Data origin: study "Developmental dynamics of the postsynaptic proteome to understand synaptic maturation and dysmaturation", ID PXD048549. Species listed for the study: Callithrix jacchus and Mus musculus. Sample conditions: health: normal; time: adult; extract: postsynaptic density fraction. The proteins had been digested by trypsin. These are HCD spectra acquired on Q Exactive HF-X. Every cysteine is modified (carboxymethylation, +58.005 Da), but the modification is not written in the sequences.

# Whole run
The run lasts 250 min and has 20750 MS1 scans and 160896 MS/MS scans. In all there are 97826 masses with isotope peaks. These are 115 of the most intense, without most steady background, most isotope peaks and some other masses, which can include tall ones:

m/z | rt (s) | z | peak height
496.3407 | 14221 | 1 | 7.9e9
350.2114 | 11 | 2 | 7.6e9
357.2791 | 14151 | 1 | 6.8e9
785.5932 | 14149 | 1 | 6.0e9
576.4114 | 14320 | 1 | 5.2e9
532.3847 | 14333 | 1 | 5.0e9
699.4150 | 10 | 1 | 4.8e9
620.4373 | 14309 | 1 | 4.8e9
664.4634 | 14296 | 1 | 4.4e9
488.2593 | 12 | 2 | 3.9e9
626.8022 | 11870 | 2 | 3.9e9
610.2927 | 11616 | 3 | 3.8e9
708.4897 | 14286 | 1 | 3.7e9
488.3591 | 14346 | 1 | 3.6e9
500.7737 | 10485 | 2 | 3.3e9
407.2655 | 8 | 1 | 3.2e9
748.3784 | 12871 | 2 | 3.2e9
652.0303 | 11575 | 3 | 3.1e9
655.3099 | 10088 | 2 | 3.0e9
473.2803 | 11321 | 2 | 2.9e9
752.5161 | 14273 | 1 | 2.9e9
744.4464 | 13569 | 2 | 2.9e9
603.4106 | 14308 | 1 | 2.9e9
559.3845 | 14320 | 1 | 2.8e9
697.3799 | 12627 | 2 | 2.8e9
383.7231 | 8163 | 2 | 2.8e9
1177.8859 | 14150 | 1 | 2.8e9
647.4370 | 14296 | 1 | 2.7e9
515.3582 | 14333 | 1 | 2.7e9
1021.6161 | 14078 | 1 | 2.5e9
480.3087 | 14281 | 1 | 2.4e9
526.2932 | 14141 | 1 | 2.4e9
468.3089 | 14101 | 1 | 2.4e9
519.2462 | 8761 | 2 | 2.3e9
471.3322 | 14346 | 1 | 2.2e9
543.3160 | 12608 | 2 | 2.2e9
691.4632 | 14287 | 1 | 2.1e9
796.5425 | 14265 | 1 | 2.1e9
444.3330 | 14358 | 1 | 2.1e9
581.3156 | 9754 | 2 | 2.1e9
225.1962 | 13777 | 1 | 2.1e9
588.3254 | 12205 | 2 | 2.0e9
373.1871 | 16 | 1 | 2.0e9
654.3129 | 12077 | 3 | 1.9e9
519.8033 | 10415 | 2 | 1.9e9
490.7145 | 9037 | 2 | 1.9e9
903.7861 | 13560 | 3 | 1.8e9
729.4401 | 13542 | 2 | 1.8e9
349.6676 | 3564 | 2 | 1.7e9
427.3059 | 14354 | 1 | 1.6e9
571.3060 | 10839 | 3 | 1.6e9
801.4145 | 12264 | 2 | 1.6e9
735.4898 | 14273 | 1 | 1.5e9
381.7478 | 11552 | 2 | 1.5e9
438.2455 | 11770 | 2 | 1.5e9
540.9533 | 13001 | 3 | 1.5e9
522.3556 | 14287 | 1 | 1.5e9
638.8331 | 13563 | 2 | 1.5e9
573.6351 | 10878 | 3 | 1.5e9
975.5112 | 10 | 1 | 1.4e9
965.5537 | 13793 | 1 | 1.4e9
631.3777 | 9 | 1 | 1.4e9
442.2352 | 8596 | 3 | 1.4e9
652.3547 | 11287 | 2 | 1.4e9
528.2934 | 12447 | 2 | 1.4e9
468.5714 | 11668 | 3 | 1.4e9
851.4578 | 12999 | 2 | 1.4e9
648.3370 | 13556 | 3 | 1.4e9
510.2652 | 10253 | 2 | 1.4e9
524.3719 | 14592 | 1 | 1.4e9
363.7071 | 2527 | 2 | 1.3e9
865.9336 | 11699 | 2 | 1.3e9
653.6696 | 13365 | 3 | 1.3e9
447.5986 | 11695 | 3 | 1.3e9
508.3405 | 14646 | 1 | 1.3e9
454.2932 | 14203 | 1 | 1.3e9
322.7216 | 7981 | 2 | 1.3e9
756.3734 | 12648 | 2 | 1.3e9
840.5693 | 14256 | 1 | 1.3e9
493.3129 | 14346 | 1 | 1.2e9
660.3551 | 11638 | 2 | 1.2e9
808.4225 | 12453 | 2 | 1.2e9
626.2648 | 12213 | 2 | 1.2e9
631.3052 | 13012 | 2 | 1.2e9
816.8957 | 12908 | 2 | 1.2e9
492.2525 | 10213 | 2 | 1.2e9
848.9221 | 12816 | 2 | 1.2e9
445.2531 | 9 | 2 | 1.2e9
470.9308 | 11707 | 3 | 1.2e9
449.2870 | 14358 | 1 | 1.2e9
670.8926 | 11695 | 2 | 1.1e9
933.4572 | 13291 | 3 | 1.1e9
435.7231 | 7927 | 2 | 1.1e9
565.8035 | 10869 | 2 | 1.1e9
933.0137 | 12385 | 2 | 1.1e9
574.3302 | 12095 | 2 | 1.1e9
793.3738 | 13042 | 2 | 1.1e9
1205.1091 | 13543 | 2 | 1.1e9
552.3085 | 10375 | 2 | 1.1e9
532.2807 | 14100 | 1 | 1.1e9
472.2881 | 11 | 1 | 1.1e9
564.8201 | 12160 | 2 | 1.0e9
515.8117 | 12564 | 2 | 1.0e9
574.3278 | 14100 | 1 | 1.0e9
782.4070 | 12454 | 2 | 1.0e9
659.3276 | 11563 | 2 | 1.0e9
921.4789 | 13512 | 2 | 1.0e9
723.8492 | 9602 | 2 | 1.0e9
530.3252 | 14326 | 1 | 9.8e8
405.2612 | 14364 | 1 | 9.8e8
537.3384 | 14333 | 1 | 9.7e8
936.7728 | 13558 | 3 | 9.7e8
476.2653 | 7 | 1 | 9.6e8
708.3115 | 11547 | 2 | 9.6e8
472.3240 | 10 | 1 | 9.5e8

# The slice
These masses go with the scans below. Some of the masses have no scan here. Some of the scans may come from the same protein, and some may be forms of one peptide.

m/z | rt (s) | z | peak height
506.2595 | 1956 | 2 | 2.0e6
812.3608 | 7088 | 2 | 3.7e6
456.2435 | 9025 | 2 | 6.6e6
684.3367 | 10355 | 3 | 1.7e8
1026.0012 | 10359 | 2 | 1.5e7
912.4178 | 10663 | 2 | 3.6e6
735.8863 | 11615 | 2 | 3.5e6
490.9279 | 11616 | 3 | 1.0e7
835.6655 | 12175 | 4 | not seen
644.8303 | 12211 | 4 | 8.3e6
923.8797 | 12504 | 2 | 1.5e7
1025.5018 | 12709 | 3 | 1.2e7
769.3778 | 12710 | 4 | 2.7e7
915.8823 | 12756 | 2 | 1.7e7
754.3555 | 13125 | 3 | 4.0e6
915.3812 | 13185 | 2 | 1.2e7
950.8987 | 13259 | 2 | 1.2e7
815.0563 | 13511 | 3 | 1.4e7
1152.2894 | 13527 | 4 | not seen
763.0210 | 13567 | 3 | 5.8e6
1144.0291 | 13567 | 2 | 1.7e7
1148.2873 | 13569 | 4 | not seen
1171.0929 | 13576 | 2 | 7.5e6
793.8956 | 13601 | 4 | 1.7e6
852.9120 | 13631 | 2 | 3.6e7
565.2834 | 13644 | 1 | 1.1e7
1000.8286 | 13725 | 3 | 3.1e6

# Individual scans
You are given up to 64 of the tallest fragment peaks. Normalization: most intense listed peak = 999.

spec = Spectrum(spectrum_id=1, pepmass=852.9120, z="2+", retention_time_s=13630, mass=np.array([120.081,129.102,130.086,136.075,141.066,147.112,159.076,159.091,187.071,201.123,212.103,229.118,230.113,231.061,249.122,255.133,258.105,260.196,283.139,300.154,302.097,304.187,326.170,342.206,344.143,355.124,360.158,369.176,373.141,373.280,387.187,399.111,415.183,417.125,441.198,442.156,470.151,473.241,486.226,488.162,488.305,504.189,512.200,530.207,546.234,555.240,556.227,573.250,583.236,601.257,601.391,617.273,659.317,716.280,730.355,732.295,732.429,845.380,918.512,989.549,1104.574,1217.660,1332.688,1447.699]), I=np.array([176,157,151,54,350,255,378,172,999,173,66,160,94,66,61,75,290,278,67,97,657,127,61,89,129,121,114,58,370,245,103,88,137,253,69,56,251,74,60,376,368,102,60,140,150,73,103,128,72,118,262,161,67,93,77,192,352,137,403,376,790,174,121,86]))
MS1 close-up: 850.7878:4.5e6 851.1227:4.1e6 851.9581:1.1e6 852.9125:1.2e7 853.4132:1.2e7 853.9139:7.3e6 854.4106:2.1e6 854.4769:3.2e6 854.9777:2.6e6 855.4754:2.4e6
Best hit: ADADDIDAWMLDILK
Confidence: confident
Fragment assignments:
- y1-18, 129.102
- y1-17, 130.086
- y1, 147.112
- a2, 159.076
- W immonium, 159.091
- b2, 187.071
- int(DI-28), 201.123
- int(DI), 229.118
- a3, 230.113
- int(DD), 231.061
- b3, 258.105
- y2, 260.196
- int(IDA), 300.154
- int(DAD), 302.097
- int(DDI), 344.143
- b4-18, 355.124
- int(MLD), 360.158
- y3, 373.280
- int(ADDI), 415.183
- int(DADD), 417.125
- b5-18, 470.151
- int(MLDI), 473.241
- b5, 488.162
- y4, 488.305
- int(DAWM), 504.189
- int(WMLD), 546.234
- b6-18, 583.236
- y5, 601.391
- b7, 716.280
- y6, 732.429
- y7, 918.512
- y8, 989.549
- y9, 1104.574
- y10, 1217.660
- y11, 1332.688
- y12, 1447.699

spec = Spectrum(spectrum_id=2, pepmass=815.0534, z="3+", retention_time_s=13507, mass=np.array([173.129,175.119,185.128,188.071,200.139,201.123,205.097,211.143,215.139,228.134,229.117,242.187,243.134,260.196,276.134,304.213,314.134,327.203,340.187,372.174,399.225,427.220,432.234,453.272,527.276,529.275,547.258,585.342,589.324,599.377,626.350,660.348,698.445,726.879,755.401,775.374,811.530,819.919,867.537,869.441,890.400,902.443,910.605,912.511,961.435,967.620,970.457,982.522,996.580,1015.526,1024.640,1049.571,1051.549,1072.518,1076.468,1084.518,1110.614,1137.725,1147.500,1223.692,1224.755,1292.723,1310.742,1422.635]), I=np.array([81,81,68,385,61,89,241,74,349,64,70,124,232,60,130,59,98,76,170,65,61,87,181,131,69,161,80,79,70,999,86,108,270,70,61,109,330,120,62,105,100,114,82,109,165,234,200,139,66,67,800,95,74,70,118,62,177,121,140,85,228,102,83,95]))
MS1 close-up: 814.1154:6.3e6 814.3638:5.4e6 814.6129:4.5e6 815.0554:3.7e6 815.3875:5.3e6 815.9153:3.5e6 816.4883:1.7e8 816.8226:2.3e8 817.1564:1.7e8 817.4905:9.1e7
Best hit: unknown

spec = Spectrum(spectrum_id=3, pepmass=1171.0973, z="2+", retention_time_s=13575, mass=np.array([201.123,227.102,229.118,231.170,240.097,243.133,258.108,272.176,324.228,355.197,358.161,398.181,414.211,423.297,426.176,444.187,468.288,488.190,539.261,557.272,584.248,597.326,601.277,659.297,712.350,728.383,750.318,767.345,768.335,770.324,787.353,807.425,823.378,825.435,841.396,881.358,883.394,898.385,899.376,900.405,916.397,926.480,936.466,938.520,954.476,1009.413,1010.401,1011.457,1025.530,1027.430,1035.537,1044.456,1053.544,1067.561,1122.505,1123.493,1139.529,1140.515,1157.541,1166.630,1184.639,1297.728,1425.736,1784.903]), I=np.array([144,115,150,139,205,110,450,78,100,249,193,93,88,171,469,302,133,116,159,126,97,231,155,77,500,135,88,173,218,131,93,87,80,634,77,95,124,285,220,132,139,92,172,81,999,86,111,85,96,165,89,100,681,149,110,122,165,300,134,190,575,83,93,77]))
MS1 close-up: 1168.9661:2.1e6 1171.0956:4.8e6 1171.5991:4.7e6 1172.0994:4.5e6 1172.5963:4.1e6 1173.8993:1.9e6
Best hit: EQWLNNMQIPEKLEDLEVI
Confidence: fairly confident
Fragment assignments:
- y2, 231.170
- b2-18, 240.097
- b2, 258.108
- int(PEK), 355.197
- int(LED), 358.161
- int(WLN), 414.211
- b3-18, 426.176
- b3, 444.187
- int(NNMQ), 488.190
- b4-18, 539.261
- b4, 557.272
- int(PEKLE), 597.326
- int(PEKLED), 712.350
- b6-18, 767.345
- b6-17, 768.335
- b7-18, 898.385
- b7-17, 899.376
- b7, 916.397
- b8-17, 1027.430
- b8, 1044.456
- b9-18, 1139.529
- b9-17, 1140.515
- b9, 1157.541
- y10-18, 1166.630
- y10, 1184.639
- y11, 1297.728
- y15, 1784.903

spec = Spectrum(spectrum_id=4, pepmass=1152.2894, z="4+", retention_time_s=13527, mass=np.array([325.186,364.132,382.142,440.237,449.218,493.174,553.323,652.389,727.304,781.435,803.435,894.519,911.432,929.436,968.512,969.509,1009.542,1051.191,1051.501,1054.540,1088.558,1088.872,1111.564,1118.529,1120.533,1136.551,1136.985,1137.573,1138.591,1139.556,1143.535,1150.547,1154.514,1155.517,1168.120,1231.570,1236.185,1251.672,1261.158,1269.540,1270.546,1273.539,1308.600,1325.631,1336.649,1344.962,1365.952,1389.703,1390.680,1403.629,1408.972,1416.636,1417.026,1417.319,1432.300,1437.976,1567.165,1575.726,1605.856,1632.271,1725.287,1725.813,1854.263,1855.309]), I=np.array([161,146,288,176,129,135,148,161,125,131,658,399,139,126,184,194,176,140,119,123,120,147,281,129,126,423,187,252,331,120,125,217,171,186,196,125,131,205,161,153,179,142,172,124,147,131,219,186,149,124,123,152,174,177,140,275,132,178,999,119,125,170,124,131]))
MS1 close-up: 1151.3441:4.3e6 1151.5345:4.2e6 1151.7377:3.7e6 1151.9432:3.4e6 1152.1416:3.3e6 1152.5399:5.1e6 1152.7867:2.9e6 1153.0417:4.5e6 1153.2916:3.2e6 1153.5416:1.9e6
Best hit: M[Oxidation]FSEGDACELWIDEKEQWLNNM[Oxidation]QIPEKLEDLEVIQHR
Confidence: confident
Fragment assignments:
- b3-18, 364.132
- b3, 382.142
- y3, 440.237
- b4-18, 493.174
- y4, 553.323
- y5, 652.389
- y6, 781.435
- y13(2+), 803.435
- y7, 894.519
- y23(3+), 969.509
- y8, 1009.542
- y17(2+), 1054.540
- y26(3+), 1088.558
- y18(2+), 1111.564
- y9, 1138.591
- y19(2+), 1168.120
- y10, 1251.672
- y20(2+), 1261.158
- y22(2+), 1389.703
- b35(3+), 1432.300
- y13, 1605.856

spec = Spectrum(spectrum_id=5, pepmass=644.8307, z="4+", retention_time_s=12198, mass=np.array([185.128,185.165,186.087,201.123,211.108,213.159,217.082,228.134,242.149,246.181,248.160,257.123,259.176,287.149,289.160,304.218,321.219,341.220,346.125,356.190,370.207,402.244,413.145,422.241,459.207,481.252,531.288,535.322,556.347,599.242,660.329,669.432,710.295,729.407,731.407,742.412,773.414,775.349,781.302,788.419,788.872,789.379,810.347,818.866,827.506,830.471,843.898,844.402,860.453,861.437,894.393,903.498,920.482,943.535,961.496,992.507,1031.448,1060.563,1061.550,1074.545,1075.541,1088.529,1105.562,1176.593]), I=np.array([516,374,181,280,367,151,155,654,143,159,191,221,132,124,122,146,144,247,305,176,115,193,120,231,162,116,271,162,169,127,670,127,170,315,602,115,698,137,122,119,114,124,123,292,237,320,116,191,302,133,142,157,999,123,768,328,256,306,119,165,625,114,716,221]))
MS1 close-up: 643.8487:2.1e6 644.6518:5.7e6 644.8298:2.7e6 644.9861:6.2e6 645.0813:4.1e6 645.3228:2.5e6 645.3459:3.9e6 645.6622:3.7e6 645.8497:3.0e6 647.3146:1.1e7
Best hit: KKDALLSALSIQNYHLECNETK
Confidence: fairly confident
Fragment assignments:
- y2, 248.160
- b5, 556.347
- b6, 669.432
- y11-17(2+), 710.295
- y12(2+), 775.349
- y6, 781.302
- y13-17(2+), 810.347
- y13(2+), 818.866
- b8, 827.506
- y7, 894.393
- y8, 1031.448

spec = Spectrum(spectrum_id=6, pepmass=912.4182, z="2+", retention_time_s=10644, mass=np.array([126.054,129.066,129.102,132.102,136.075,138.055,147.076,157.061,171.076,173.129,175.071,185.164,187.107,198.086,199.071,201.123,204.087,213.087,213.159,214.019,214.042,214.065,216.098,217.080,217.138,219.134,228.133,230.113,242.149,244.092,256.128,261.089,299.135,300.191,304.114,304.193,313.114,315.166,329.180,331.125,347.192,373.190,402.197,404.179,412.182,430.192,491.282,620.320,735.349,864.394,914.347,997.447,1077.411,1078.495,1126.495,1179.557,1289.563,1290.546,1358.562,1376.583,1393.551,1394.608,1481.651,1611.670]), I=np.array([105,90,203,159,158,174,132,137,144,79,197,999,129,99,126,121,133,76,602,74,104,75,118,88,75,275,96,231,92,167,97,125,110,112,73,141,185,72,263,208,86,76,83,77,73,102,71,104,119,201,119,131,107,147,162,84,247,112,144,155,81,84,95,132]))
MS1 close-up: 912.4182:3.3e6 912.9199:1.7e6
Best hit: IVSSSDVGHDEYSTQSL
Confidence: confident
Fragment assignments:
- y1, 132.102
- Y immonium, 136.075
- a2, 185.164
- y2-18, 201.123
- b2, 213.159
- y2, 219.134
- b3, 300.191
- y3-18, 329.180
- y3, 347.192
- int(STQS), 404.179
- b10, 997.447
- b11, 1126.495
- b12, 1289.563
- b13, 1376.583
- y15, 1611.670

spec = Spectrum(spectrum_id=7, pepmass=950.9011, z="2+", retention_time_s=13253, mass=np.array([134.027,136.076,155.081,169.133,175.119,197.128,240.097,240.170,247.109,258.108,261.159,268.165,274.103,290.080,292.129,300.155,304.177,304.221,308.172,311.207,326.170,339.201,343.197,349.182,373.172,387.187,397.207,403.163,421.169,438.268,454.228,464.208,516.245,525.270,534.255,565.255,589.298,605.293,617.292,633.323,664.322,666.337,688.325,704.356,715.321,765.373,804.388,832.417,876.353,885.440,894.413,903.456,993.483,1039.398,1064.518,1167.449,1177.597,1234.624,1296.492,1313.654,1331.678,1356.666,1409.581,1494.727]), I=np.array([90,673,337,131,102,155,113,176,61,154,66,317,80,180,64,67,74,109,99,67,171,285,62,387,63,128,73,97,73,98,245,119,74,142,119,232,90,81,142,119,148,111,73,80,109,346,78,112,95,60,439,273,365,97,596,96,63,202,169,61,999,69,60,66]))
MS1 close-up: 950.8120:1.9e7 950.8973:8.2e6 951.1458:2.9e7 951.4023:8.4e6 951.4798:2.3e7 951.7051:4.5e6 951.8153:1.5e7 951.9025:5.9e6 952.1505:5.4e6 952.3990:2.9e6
Best hit: VAHMEFCYQELCQLA
Confidence: fairly confident
Fragment assignments:
- Y immonium, 136.076
- b3, 308.172
- y5, 605.293
- b6, 715.321
- b7, 876.353
- b8, 1039.398
- b9, 1167.449
- b10, 1296.492
- b11, 1409.581

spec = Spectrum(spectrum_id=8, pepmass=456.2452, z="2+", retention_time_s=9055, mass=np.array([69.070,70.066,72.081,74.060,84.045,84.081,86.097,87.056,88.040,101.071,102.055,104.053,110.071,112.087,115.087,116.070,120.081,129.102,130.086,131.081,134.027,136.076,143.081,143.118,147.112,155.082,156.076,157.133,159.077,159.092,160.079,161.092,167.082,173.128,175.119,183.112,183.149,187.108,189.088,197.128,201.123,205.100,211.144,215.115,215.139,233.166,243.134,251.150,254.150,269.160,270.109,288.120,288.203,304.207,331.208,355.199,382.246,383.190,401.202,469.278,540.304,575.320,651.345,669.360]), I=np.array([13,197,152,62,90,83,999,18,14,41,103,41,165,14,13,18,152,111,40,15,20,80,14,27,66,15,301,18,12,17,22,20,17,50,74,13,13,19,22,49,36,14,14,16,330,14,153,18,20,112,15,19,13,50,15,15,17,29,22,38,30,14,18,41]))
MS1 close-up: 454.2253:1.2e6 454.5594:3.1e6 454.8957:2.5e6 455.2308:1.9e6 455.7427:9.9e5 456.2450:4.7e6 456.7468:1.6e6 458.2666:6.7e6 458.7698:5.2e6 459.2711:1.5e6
Best hit: LEEASLLH
Confidence: confident
Fragment assignments:
- E-18 immonium, 84.045
- L/I immonium, 86.097
- E immonium, 102.055
- H immonium, 110.071
- int(AS-28), 131.081
- y1, 156.076
- int(AS), 159.077
- int(SL-28), 173.128
- int(SL-18), 183.112
- int(SL), 201.123
- a2, 215.139
- b2, 243.134
- y2-18, 251.150
- y2, 269.160
- int(EAS-18), 270.109
- int(EAS), 288.120
- y3, 382.246
- int(EASL), 401.202
- y4, 469.278
- y5, 540.304
- y6-18, 651.345
- y6, 669.360

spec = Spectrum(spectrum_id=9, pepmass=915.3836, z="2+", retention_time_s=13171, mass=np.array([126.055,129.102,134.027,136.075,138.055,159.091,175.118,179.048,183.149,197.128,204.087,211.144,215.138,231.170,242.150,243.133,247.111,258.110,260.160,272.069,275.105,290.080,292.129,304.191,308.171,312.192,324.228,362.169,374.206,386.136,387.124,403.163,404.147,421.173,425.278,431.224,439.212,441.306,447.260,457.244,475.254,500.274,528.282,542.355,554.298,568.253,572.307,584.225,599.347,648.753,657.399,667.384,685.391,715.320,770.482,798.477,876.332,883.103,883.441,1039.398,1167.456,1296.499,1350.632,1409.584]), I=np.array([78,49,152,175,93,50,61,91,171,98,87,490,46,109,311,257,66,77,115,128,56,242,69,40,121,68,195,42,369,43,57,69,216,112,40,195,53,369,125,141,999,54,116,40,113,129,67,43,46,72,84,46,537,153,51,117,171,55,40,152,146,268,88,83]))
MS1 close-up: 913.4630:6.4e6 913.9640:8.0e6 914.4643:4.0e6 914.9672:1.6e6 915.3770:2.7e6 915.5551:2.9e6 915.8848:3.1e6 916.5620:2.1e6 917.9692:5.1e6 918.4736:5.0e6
Against scan 7, the neutral mass is about 71.04 Da lighter. The peaks in common include scan 7's b3, b6, b7, b8, b9, b10 and b11.
Best hit: VAHMEFCYQELCQL
Confidence: confident
Fragment assignments:
- Y immonium, 136.075
- y2-18, 242.150
- y2-17, 243.133
- y2, 260.160
- b3, 308.171
- y3-18, 403.163
- y3-17, 404.147
- y3, 421.173
- b4, 439.212
- b5, 568.253
- b10(2+), 648.753
- b6, 715.320
- b7, 876.332
- b8, 1039.398
- b9, 1167.456
- b10, 1296.499
- b11, 1409.584

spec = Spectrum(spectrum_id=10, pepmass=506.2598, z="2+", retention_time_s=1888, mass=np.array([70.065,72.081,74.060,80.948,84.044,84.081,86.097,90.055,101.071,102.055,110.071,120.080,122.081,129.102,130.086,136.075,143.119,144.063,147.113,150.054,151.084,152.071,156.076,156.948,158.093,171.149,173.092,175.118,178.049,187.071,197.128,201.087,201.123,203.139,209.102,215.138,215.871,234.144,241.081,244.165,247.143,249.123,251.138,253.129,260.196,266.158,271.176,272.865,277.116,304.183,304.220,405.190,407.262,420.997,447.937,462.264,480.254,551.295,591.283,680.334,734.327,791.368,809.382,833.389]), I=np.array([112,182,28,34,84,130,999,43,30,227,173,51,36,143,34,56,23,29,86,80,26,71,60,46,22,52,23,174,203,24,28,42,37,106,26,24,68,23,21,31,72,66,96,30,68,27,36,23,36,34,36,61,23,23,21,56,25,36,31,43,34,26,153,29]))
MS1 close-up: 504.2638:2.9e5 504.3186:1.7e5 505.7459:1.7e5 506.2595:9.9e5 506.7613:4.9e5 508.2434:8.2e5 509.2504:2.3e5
Best hit: HKDVAEEIA
Confidence: leaning
Fragment assignments:
- V immonium, 72.081
- E-18 immonium, 84.044
- K-17 immonium, 84.081
- L/I immonium, 86.097
- y1, 90.055
- E immonium, 102.055
- H immonium, 110.071
- y2, 203.139
- b2, 266.158
- b7(2+), 405.190
- b4, 480.254
- b5, 551.295
- b6, 680.334
- b7-18, 791.368
- b7, 809.382

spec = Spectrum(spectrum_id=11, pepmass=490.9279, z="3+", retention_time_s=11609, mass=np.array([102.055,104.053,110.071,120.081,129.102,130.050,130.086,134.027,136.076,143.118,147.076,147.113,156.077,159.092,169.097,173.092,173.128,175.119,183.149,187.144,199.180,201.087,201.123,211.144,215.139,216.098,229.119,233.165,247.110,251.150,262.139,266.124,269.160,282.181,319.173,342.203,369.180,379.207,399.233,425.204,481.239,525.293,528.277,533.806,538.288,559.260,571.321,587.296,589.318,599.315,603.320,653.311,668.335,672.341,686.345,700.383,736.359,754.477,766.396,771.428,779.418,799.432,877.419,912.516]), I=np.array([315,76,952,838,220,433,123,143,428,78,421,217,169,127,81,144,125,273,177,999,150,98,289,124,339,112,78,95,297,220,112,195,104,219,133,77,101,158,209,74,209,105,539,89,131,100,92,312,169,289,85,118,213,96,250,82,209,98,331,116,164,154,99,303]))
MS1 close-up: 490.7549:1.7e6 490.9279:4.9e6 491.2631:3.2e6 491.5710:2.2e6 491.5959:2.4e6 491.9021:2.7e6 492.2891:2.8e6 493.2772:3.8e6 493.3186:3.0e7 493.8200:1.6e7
Best hit: RLEEASLLHQFQ
Confidence: confident
Fragment assignments:
- E immonium, 102.055
- H immonium, 110.071
- F immonium, 120.081
- y1-17, 130.050
- y1, 147.076
- int(LHQ), 379.207
- b3, 399.233
- b9(2+), 525.293
- b4, 528.277
- y4, 559.260
- a5, 571.321
- b10(2+), 589.318
- b5, 599.315
- b6-18, 668.335
- y5, 672.341
- b6, 686.345
- b7, 799.432
- b8, 912.516

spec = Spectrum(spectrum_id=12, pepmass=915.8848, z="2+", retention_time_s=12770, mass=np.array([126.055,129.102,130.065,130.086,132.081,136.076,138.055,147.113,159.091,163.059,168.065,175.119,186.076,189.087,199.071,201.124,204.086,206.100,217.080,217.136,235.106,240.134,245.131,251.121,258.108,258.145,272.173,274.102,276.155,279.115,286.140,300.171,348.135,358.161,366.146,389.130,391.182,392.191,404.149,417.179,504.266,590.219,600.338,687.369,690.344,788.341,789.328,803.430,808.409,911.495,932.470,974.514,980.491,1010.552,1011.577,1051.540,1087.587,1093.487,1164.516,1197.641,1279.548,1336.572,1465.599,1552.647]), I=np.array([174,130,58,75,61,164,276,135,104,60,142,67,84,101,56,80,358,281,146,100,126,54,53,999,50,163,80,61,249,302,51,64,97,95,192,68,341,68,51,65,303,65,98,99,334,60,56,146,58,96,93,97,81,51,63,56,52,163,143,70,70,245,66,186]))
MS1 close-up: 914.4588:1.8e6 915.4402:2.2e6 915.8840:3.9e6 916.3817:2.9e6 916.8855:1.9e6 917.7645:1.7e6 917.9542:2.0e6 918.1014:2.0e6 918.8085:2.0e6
Best hit: MFSEGDACELWIDEK
Confidence: confident
Fragment assignments:
- y1-18, 129.102
- y1-17, 130.086
- y1, 147.113
- W immonium, 159.091
- int(SE-28), 189.087
- int(SE-18), 199.071
- int(SE), 217.080
- int(FS), 235.106
- a2, 251.121
- y2-18, 258.145
- int(LW-28), 272.173
- int(SEG), 274.102
- y2, 276.155
- b2, 279.115
- int(LW), 300.171
- b3-18, 348.135
- int(IDE), 358.161
- b3, 366.146
- int(SEGD), 389.130
- y3, 391.182
- int(CEL), 404.149
- y4, 504.266
- y5, 690.344
- y6, 803.430
- y7, 932.470
- y8, 1093.487
- y9, 1164.516
- y10, 1279.548
- y11, 1336.572
- y13, 1552.647

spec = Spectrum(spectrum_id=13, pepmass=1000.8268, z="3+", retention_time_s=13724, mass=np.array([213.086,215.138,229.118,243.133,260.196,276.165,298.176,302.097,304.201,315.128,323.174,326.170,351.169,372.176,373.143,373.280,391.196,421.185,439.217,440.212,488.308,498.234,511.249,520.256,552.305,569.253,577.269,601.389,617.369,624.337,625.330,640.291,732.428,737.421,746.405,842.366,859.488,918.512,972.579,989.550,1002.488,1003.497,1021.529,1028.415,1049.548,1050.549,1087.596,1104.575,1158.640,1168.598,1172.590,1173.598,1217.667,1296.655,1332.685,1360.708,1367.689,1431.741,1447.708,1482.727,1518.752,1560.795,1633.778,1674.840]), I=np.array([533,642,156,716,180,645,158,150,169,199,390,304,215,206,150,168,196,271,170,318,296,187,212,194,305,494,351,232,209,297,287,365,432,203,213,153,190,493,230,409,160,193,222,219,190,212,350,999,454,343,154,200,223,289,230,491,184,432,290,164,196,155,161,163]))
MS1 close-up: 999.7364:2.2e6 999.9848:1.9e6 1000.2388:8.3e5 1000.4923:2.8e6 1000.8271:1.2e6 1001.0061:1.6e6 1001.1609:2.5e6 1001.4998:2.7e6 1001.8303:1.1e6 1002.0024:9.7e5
Against scan 1, the neutral mass is about 1295.65 Da heavier. The peaks in common include that scan's y5, y6, y7, y8, y9, y10, y11 and y12. Shifted by that mass: that scan's b2 to 1482.727 (b13 here).
Best hit: LEEASLLHQFQADADDIDAWMLDILK
Confidence: confident
Fragment assignments:
- a2, 215.138
- int(DI), 229.118
- b2, 243.133
- y2, 260.196
- int(DAD), 302.097
- int(QAD), 315.128
- b3, 372.176
- y3, 373.280
- y4, 488.308
- y5, 601.389
- y6, 732.428
- y7, 918.512
- y8, 989.550
- b9, 1021.529
- y9, 1104.575
- b10, 1168.598
- y10, 1217.667
- b11, 1296.655
- y11, 1332.685
- b12, 1367.689
- y12, 1447.708
- b13, 1482.727
- y13, 1518.752
- y14, 1633.778

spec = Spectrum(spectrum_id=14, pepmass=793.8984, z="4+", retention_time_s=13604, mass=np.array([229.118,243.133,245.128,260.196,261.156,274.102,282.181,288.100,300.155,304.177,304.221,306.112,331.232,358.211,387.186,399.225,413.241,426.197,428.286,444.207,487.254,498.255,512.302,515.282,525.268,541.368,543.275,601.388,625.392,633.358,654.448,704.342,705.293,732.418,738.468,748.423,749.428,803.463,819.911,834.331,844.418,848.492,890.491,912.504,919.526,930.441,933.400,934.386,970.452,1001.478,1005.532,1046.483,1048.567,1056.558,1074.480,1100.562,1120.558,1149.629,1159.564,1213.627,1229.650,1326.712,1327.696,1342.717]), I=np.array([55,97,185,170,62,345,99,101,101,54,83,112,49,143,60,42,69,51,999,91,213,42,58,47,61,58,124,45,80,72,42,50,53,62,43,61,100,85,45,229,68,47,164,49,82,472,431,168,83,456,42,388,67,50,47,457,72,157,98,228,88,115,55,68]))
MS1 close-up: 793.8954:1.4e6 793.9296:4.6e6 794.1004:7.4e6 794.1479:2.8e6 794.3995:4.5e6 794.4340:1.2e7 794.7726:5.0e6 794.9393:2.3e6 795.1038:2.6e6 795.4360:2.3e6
Best hit: RLEEASLLHQFQADADDIDAWM[Oxidation]LDILK
Confidence: fairly confident
Fragment assignments:
- y2, 260.196
- b5(2+), 300.155
- b3, 399.225
- y5, 601.388
- y6, 748.423
- b14(2+), 819.911
- b8, 912.504
- b17(2+), 970.452
- y8, 1005.532
- y9-64, 1056.558
- y9, 1120.558

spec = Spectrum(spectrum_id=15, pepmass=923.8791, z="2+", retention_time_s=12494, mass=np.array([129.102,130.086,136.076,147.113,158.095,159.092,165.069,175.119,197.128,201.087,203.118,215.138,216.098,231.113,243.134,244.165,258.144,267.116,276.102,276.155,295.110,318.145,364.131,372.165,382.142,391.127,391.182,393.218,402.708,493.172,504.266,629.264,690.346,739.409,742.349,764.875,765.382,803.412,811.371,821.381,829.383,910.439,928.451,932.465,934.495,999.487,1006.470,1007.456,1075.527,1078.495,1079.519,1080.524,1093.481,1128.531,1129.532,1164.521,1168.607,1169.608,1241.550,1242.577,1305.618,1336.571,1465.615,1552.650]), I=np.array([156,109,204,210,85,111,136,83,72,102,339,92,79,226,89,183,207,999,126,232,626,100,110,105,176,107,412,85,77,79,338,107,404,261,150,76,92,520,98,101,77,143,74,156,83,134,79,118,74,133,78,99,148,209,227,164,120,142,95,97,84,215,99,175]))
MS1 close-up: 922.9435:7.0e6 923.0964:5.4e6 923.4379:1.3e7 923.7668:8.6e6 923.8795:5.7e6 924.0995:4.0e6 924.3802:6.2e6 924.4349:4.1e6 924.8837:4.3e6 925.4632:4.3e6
Compared with scan 12, this peptide measures about 15.99 Da heavier. The peaks in common include that scan's y3, y4, y5, y7, y8, y9, y11 and y13. Moved by the same mass: that scan's b2 to 295.110, b3 to 382.142.
Best hit: M[Oxidation]FSEGDACELWIDEK
Confidence: confident
Fragment assignments:
- y1-18, 129.102
- y1-17, 130.086
- y1, 147.113
- W immonium, 159.092
- int(EL-28), 215.138
- b2-64, 231.113
- int(EL), 243.134
- y2-18, 258.144
- a2, 267.116
- y2, 276.155
- b2, 295.110
- b3-64, 318.145
- b3-18, 364.131
- b3, 382.142
- y3, 391.182
- b4-18, 493.172
- y4, 504.266
- y5, 690.346
- y7, 932.465
- y8, 1093.481
- y9, 1164.521
- y11, 1336.571
- y12, 1465.615
- y13, 1552.650
Looks chimeric with: AYHEQLSVAEITNACFEPANQM[Oxidation]VK, 3+, precursor 923.10. Ions: b3 372.165, y3 393.218, b5 629.264, b6 742.349, y7 803.412, b7 829.383, b8 928.451, b9 999.487, y9 1079.519, b10 1128.531

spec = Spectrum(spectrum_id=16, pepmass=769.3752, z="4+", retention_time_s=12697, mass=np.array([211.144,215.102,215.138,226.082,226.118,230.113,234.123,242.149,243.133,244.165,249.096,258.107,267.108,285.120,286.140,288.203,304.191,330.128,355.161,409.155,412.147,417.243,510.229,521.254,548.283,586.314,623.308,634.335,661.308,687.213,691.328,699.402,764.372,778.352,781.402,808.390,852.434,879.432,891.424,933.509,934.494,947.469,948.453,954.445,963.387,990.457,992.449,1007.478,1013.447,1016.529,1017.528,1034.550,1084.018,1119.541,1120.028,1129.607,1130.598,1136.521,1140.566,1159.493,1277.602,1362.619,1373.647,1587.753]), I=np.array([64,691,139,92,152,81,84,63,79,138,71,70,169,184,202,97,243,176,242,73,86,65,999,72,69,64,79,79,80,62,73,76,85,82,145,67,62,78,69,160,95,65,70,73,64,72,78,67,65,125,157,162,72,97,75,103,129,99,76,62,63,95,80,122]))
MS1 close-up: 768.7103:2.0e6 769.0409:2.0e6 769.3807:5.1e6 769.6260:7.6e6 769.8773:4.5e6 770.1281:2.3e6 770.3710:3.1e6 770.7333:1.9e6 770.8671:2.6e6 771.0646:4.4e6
Best hit: DVAEEIANYRPTLDTLHEQANALPQEH
Confidence: fairly confident
Fragment assignments:
- b2, 215.102
- y2-18, 267.108
- y2, 285.120
- b3, 286.140
- int(AEE), 330.128
- int(PQE), 355.161
- y4, 510.229
- y5, 623.308
- y7, 808.390
- y8, 879.432
- y17-18(2+), 948.453
- y9-17, 990.457
- y9, 1007.478
- y10, 1136.521
- b14, 1587.753

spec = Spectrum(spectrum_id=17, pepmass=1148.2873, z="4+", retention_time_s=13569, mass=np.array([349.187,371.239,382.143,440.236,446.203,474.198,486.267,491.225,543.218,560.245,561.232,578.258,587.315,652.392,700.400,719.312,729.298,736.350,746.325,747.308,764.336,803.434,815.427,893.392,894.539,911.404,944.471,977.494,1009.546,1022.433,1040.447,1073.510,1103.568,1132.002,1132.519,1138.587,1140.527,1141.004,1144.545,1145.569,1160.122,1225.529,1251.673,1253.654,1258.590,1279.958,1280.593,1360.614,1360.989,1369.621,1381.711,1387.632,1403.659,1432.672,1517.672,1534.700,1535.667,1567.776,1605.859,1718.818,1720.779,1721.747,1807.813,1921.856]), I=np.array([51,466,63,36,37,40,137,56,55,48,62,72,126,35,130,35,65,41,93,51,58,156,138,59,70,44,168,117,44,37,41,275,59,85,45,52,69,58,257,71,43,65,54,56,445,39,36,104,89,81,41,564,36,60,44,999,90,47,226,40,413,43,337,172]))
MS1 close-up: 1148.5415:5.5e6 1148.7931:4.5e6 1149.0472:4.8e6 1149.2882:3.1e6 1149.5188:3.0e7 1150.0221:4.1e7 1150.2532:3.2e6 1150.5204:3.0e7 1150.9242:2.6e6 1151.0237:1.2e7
Relative to scan 4, the neutral mass is about 16.01 Da lighter. Shared peaks include that scan's b3, y3, y5, y8, y9, y10, y13 and y13(2+). Shifted by that mass, divided by the ion's charge: scan 4's y18(2+) to 1103.568, y19(2+) to 1160.122, y22(2+) to 1381.711.
Best hit: M[Oxidation]FSEGDACELWIDEKEQWLNNMQIPEKLEDLEVIQHR
Confidence: fairly confident
Fragment assignments:
- b3, 382.143
- y3, 440.236
- y5, 652.392
- y13(2+), 803.434
- y8, 1009.546
- y18(2+), 1103.568
- y9, 1138.587
- y19(2+), 1160.122
- y10, 1251.673
- y22(2+), 1381.711
- y34(3+), 1403.659
- y35(3+), 1432.672
- y25(2+), 1567.776
- y13, 1605.859

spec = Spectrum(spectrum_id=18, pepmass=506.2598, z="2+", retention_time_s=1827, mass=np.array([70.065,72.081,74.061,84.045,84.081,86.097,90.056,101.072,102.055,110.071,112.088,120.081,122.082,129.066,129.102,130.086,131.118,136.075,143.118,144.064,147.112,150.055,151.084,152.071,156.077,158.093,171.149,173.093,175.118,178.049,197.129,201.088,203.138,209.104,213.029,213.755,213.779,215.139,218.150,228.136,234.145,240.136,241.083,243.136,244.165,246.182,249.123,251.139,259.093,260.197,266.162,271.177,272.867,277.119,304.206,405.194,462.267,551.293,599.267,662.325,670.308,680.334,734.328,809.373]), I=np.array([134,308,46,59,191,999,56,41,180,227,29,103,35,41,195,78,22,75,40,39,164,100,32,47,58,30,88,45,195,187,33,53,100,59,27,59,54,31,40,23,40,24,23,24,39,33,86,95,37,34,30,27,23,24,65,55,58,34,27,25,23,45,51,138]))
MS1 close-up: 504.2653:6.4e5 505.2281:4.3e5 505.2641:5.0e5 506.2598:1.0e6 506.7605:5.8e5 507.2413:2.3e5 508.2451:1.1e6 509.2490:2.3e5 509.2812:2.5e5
Best hit: HKDVAEEIA
Confidence: tentative
Fragment assignments:
- V immonium, 72.081
- E-18 immonium, 84.045
- K-17 immonium, 84.081
- L/I immonium, 86.097
- y1, 90.056
- E immonium, 102.055
- H immonium, 110.071
- y2, 203.138
- b2, 266.162
- b7(2+), 405.194
- b5, 551.293
- b6-18, 662.325
- b6, 680.334
- b7, 809.373

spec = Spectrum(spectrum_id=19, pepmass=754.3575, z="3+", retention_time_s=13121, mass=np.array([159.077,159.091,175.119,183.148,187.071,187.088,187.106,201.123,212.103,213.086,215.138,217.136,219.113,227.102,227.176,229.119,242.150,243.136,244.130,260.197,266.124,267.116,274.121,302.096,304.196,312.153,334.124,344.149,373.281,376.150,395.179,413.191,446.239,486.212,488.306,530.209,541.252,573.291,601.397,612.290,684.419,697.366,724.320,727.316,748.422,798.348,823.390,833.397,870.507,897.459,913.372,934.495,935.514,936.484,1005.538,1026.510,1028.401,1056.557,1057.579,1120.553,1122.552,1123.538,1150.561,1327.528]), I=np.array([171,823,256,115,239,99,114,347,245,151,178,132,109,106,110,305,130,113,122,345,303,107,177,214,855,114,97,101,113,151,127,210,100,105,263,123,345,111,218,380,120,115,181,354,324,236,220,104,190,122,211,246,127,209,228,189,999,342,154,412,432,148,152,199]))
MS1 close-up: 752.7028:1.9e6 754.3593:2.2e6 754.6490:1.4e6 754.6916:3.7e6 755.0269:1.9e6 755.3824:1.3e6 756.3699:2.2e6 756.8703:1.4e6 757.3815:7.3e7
Against scan 14, the neutral mass is about 911.51 Da lighter. Shared peaks include scan 14's y2, y5, y6, y8 and y9.
Best hit: HQFQADADDIDAWM[Oxidation]LDILK
Confidence: confident
Fragment assignments:
- int(AD-28), 159.077
- W immonium, 159.091
- int(AD), 187.071
- int(DI-28), 201.123
- int(IL), 227.176
- int(DI), 229.119
- y2, 260.197
- b2, 266.124
- int(DAD), 302.096
- y3, 373.281
- int(M[Oxidation]LD), 376.150
- b3-18, 395.179
- b3, 413.191
- y4, 488.306
- b4, 541.252
- y5, 601.397
- b5, 612.290
- b6, 727.316
- y6, 748.422
- b7, 798.348
- y7-64, 870.507
- b8, 913.372
- y7, 934.495
- y8, 1005.538
- b9, 1028.401
- y9, 1120.553
- b12, 1327.528

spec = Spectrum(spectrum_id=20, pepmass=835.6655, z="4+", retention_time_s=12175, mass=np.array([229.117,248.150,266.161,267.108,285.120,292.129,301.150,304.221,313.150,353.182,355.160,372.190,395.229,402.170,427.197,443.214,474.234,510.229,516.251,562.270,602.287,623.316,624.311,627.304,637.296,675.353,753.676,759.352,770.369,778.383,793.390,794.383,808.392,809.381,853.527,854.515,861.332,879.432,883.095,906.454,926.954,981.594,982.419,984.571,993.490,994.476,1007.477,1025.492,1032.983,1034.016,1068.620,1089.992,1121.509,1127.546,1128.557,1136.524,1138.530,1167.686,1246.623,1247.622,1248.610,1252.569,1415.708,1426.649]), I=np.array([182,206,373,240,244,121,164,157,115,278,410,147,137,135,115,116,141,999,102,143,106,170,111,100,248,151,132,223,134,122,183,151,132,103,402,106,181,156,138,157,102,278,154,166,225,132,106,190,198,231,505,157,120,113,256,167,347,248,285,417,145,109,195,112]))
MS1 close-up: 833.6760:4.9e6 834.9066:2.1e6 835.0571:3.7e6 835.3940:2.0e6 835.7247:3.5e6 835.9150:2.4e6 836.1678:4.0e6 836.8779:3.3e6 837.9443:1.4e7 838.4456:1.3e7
Relative to scan 16, this peptide measures about 265.16 Da heavier. Shared peaks include scan 16's y2, y4, y5, y7, y8, y9 and y10.
Best hit: HKDVAEEIANYRPTLDTLHEQANALPQEH
Confidence: fairly confident
Fragment assignments:
- b2-18, 248.150
- b2, 266.161
- y2-18, 267.108
- y2, 285.120
- int(PQE), 355.160
- int(AEEI), 443.214
- y4, 510.229
- y5, 623.316
- b11-17(2+), 627.304
- y11(2+), 637.296
- b20(3+), 778.383
- y7, 808.392
- b7, 809.381
- y8, 879.432
- b24(3+), 906.454
- b16(2+), 926.954
- b9, 993.490
- y9, 1007.477
- y27(3+), 1025.492
- b18(2+), 1034.016
- y10, 1136.524
- b25(2+), 1415.708

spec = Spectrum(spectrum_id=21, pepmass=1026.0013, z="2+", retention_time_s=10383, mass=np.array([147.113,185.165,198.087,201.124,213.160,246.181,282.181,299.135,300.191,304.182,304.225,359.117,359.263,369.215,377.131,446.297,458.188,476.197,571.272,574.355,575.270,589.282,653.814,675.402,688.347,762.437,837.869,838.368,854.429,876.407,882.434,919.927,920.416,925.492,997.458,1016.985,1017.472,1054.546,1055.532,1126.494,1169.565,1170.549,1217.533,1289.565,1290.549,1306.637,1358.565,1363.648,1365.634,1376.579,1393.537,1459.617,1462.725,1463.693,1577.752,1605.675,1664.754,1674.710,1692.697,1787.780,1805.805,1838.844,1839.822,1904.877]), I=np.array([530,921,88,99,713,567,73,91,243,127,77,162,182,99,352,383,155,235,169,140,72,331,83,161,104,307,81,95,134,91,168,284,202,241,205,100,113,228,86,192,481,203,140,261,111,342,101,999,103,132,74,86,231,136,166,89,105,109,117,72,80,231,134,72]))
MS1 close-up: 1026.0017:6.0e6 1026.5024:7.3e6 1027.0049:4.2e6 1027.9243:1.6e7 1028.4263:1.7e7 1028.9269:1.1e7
Relative to scan 6, this peptide measures about 227.17 Da heavier. Shared peaks include that scan's b2, b3, b10, b11, b12 and b13. Shifted by that mass: scan 6's y1 to 359.263 (y3 here), y2 to 446.297 (y4 here), y3 to 574.355 (y5 here), y15 to 1838.844 (y17 here).
Best hit: IVSSSDVGHDEYSTQSLVK
Confidence: confident
Fragment assignments:
- y1, 147.113
- a2, 185.165
- int(SL), 201.124
- b2, 213.160
- y2, 246.181
- b3-18, 282.181
- b3, 300.191
- y3, 359.263
- b4-18, 369.215
- int(SSSD), 377.131
- y4, 446.297
- b6-18, 571.272
- y5, 574.355
- b6, 589.282
- y11(2+), 653.814
- y6, 675.402
- b7, 688.347
- y7, 762.437
- b16-18(2+), 837.869
- b16-17(2+), 838.368
- y16(2+), 876.407
- b9, 882.434
- y17(2+), 919.927
- y8, 925.492
- b10, 997.458
- p-18(2+), 1016.985
- p-17(2+), 1017.472
- y9, 1054.546
- b11, 1126.494
- y10, 1169.565
- b12, 1289.565
- y11, 1306.637
- b13-18, 1358.565
- y12, 1363.648
- b13, 1376.579
- b14-18, 1459.617
- y13, 1462.725
- y14, 1577.752
- b15, 1605.675
- y15, 1664.754
- b16-18, 1674.710
- b17-18, 1787.780
- b17, 1805.805
- y17, 1838.844
- b18, 1904.877

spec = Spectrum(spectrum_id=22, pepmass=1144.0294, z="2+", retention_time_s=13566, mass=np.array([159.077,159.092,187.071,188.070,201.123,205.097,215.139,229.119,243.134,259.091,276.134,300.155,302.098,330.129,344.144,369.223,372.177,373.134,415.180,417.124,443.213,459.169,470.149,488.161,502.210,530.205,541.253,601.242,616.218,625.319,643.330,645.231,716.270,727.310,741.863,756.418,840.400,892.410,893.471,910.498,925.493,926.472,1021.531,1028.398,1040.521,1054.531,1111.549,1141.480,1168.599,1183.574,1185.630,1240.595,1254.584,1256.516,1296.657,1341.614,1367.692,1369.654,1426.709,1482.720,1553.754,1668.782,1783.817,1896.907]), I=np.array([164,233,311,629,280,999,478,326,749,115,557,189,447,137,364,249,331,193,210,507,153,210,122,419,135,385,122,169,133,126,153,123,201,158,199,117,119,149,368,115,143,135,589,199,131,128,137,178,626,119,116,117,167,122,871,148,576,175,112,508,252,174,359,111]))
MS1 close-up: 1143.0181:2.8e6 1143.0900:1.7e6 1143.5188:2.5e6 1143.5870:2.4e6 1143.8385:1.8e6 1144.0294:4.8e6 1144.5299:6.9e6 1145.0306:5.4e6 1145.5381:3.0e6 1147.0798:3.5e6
Compared with scan 13, the neutral mass is about 713.41 Da lighter. The peaks in common include scan 13's b2, b3, b9, b10, b11, b12 and b13. Moved by the same mass: scan 13's y7 to 205.097 (y1 here), y8 to 276.134 (y2 here).
Best hit: LEEASLLHQFQADADDIDAW
Confidence: confident
Fragment assignments:
- int(AS), 159.077
- W immonium, 159.092
- int(AD), 187.071
- int(SL), 201.123
- y1, 205.097
- a2, 215.139
- int(DI), 229.119
- b2, 243.134
- int(EE), 259.091
- y2, 276.134
- int(IDA), 300.155
- int(DAD), 302.098
- int(EEA), 330.129
- int(DDI), 344.144
- b3, 372.177
- int(ADAD), 373.134
- int(ADDI), 415.180
- int(DADD), 417.124
- b4, 443.213
- int(DDID), 459.169
- int(HQFQ), 541.253
- b6-18, 625.319
- b6, 643.330
- b13(2+), 741.863
- b7, 756.418
- b16(2+), 892.410
- b8, 893.471
- b9, 1021.531
- b10, 1168.599
- b11, 1296.657
- b12, 1367.692
- b13, 1482.720
- b14, 1553.754
- b15, 1668.782
- b16, 1783.817
- b17, 1896.907

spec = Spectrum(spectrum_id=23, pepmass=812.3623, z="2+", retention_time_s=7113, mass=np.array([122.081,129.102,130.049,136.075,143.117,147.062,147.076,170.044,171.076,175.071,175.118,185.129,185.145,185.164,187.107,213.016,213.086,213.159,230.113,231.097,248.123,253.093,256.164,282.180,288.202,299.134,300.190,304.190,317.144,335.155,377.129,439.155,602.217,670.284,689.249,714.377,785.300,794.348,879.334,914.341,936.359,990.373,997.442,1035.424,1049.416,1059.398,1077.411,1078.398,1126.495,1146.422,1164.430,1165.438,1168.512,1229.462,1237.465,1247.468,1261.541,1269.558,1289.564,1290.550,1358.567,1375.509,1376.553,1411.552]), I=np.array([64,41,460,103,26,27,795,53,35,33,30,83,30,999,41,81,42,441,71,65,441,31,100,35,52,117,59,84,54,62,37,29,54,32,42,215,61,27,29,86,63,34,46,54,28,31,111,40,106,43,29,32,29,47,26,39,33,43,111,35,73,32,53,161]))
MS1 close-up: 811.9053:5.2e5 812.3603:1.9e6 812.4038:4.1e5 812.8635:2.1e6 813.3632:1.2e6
Relative to scan 6, this peptide measures about 200.11 Da lighter. Recurring here: scan 6's b2, b3, b10, b11 and b12. Moved by the same mass: scan 6's y3 to 147.076 (y1 here), y15 to 1411.552 (y13 here).
Best hit: IVSSSDVGHDEYSTQ
Confidence: confident
Fragment assignments:
- y1-17, 130.049
- Y immonium, 136.075
- y1, 147.076
- int(SS), 175.071
- a2, 185.164
- int(VS), 187.107
- b2, 213.159
- y2-18, 230.113
- y2-17, 231.097
- y2, 248.123
- int(HD), 253.093
- b3-18, 282.180
- b3, 300.190
- y3-18, 317.144
- y3, 335.155
- int(SSSD), 377.129
- int(GHDE), 439.155
- y7, 879.334
- y8, 936.359
- b10, 997.442
- y9, 1035.424
- b11, 1126.495
- b12, 1289.564
- b13-18, 1358.567
- y13, 1411.552

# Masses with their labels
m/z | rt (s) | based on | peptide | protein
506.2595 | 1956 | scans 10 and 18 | HKDVAEEIA (uncertain) | SPTBN1, if the peptide is right
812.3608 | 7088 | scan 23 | IVSSSDVGHDEYSTQ | SPTBN1
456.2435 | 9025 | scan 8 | LEEASLLH | SPTBN1
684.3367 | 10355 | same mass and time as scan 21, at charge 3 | IVSSSDVGHDEYSTQSLVK | SPTBN1
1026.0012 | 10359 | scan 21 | IVSSSDVGHDEYSTQSLVK | SPTBN1
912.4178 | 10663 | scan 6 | IVSSSDVGHDEYSTQSL | SPTBN1
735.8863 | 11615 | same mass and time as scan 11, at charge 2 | RLEEASLLHQFQ | SPTBN1
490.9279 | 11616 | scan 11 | RLEEASLLHQFQ | SPTBN1
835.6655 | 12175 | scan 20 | HKDVAEEIANYRPTLDTLHEQANALPQEH | SPTBN1
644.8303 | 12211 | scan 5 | KKDALLSALSIQNYHLECNETK | SPTBN1
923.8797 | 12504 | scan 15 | M[Oxidation]FSEGDACELWIDEK | SPTBN1
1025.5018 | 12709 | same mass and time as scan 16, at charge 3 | DVAEEIANYRPTLDTLHEQANALPQEH | SPTBN1
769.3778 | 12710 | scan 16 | DVAEEIANYRPTLDTLHEQANALPQEH | SPTBN1
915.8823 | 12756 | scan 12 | MFSEGDACELWIDEK | SPTBN1
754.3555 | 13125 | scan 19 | HQFQADADDIDAWM[Oxidation]LDILK | SPTBN1
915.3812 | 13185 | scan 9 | VAHMEFCYQELCQL | SPTBN1
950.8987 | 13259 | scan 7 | VAHMEFCYQELCQLA | SPTBN1
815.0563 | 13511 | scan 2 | no label | -
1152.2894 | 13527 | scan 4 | M[Oxidation]FSEGDACELWIDEKEQWLNNM[Oxidation]QIPEKLEDLEVIQHR | SPTBN1
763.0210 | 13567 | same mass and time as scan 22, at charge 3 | LEEASLLHQFQADADDIDAW | SPTBN1
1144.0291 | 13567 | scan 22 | LEEASLLHQFQADADDIDAW | SPTBN1
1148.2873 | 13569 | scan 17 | M[Oxidation]FSEGDACELWIDEKEQWLNNMQIPEKLEDLEVIQHR | SPTBN1
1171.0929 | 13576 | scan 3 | EQWLNNMQIPEKLEDLEVI | SPTBN1
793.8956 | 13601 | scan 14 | RLEEASLLHQFQADADDIDAWM[Oxidation]LDILK | SPTBN1
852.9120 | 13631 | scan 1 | ADADDIDAWMLDILK | SPTBN1
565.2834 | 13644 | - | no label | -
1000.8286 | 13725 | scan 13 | LEEASLLHQFQADADDIDAWMLDILK | SPTBN1

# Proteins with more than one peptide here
- Scans 1, 3, 4, 5, 6, 7, 8, 9, 11, 12, 13, 14, 15, 16, 17, 19, 20, 21, 22 and 23: 18 peptides of Spectrin beta chain (SPTBN1, U3CSG0). These scans cover residues 613-627, 739-784, 786-814, 854-890 and 947-968 of its 2364 residues. Scans 10 and 18 may belong here too.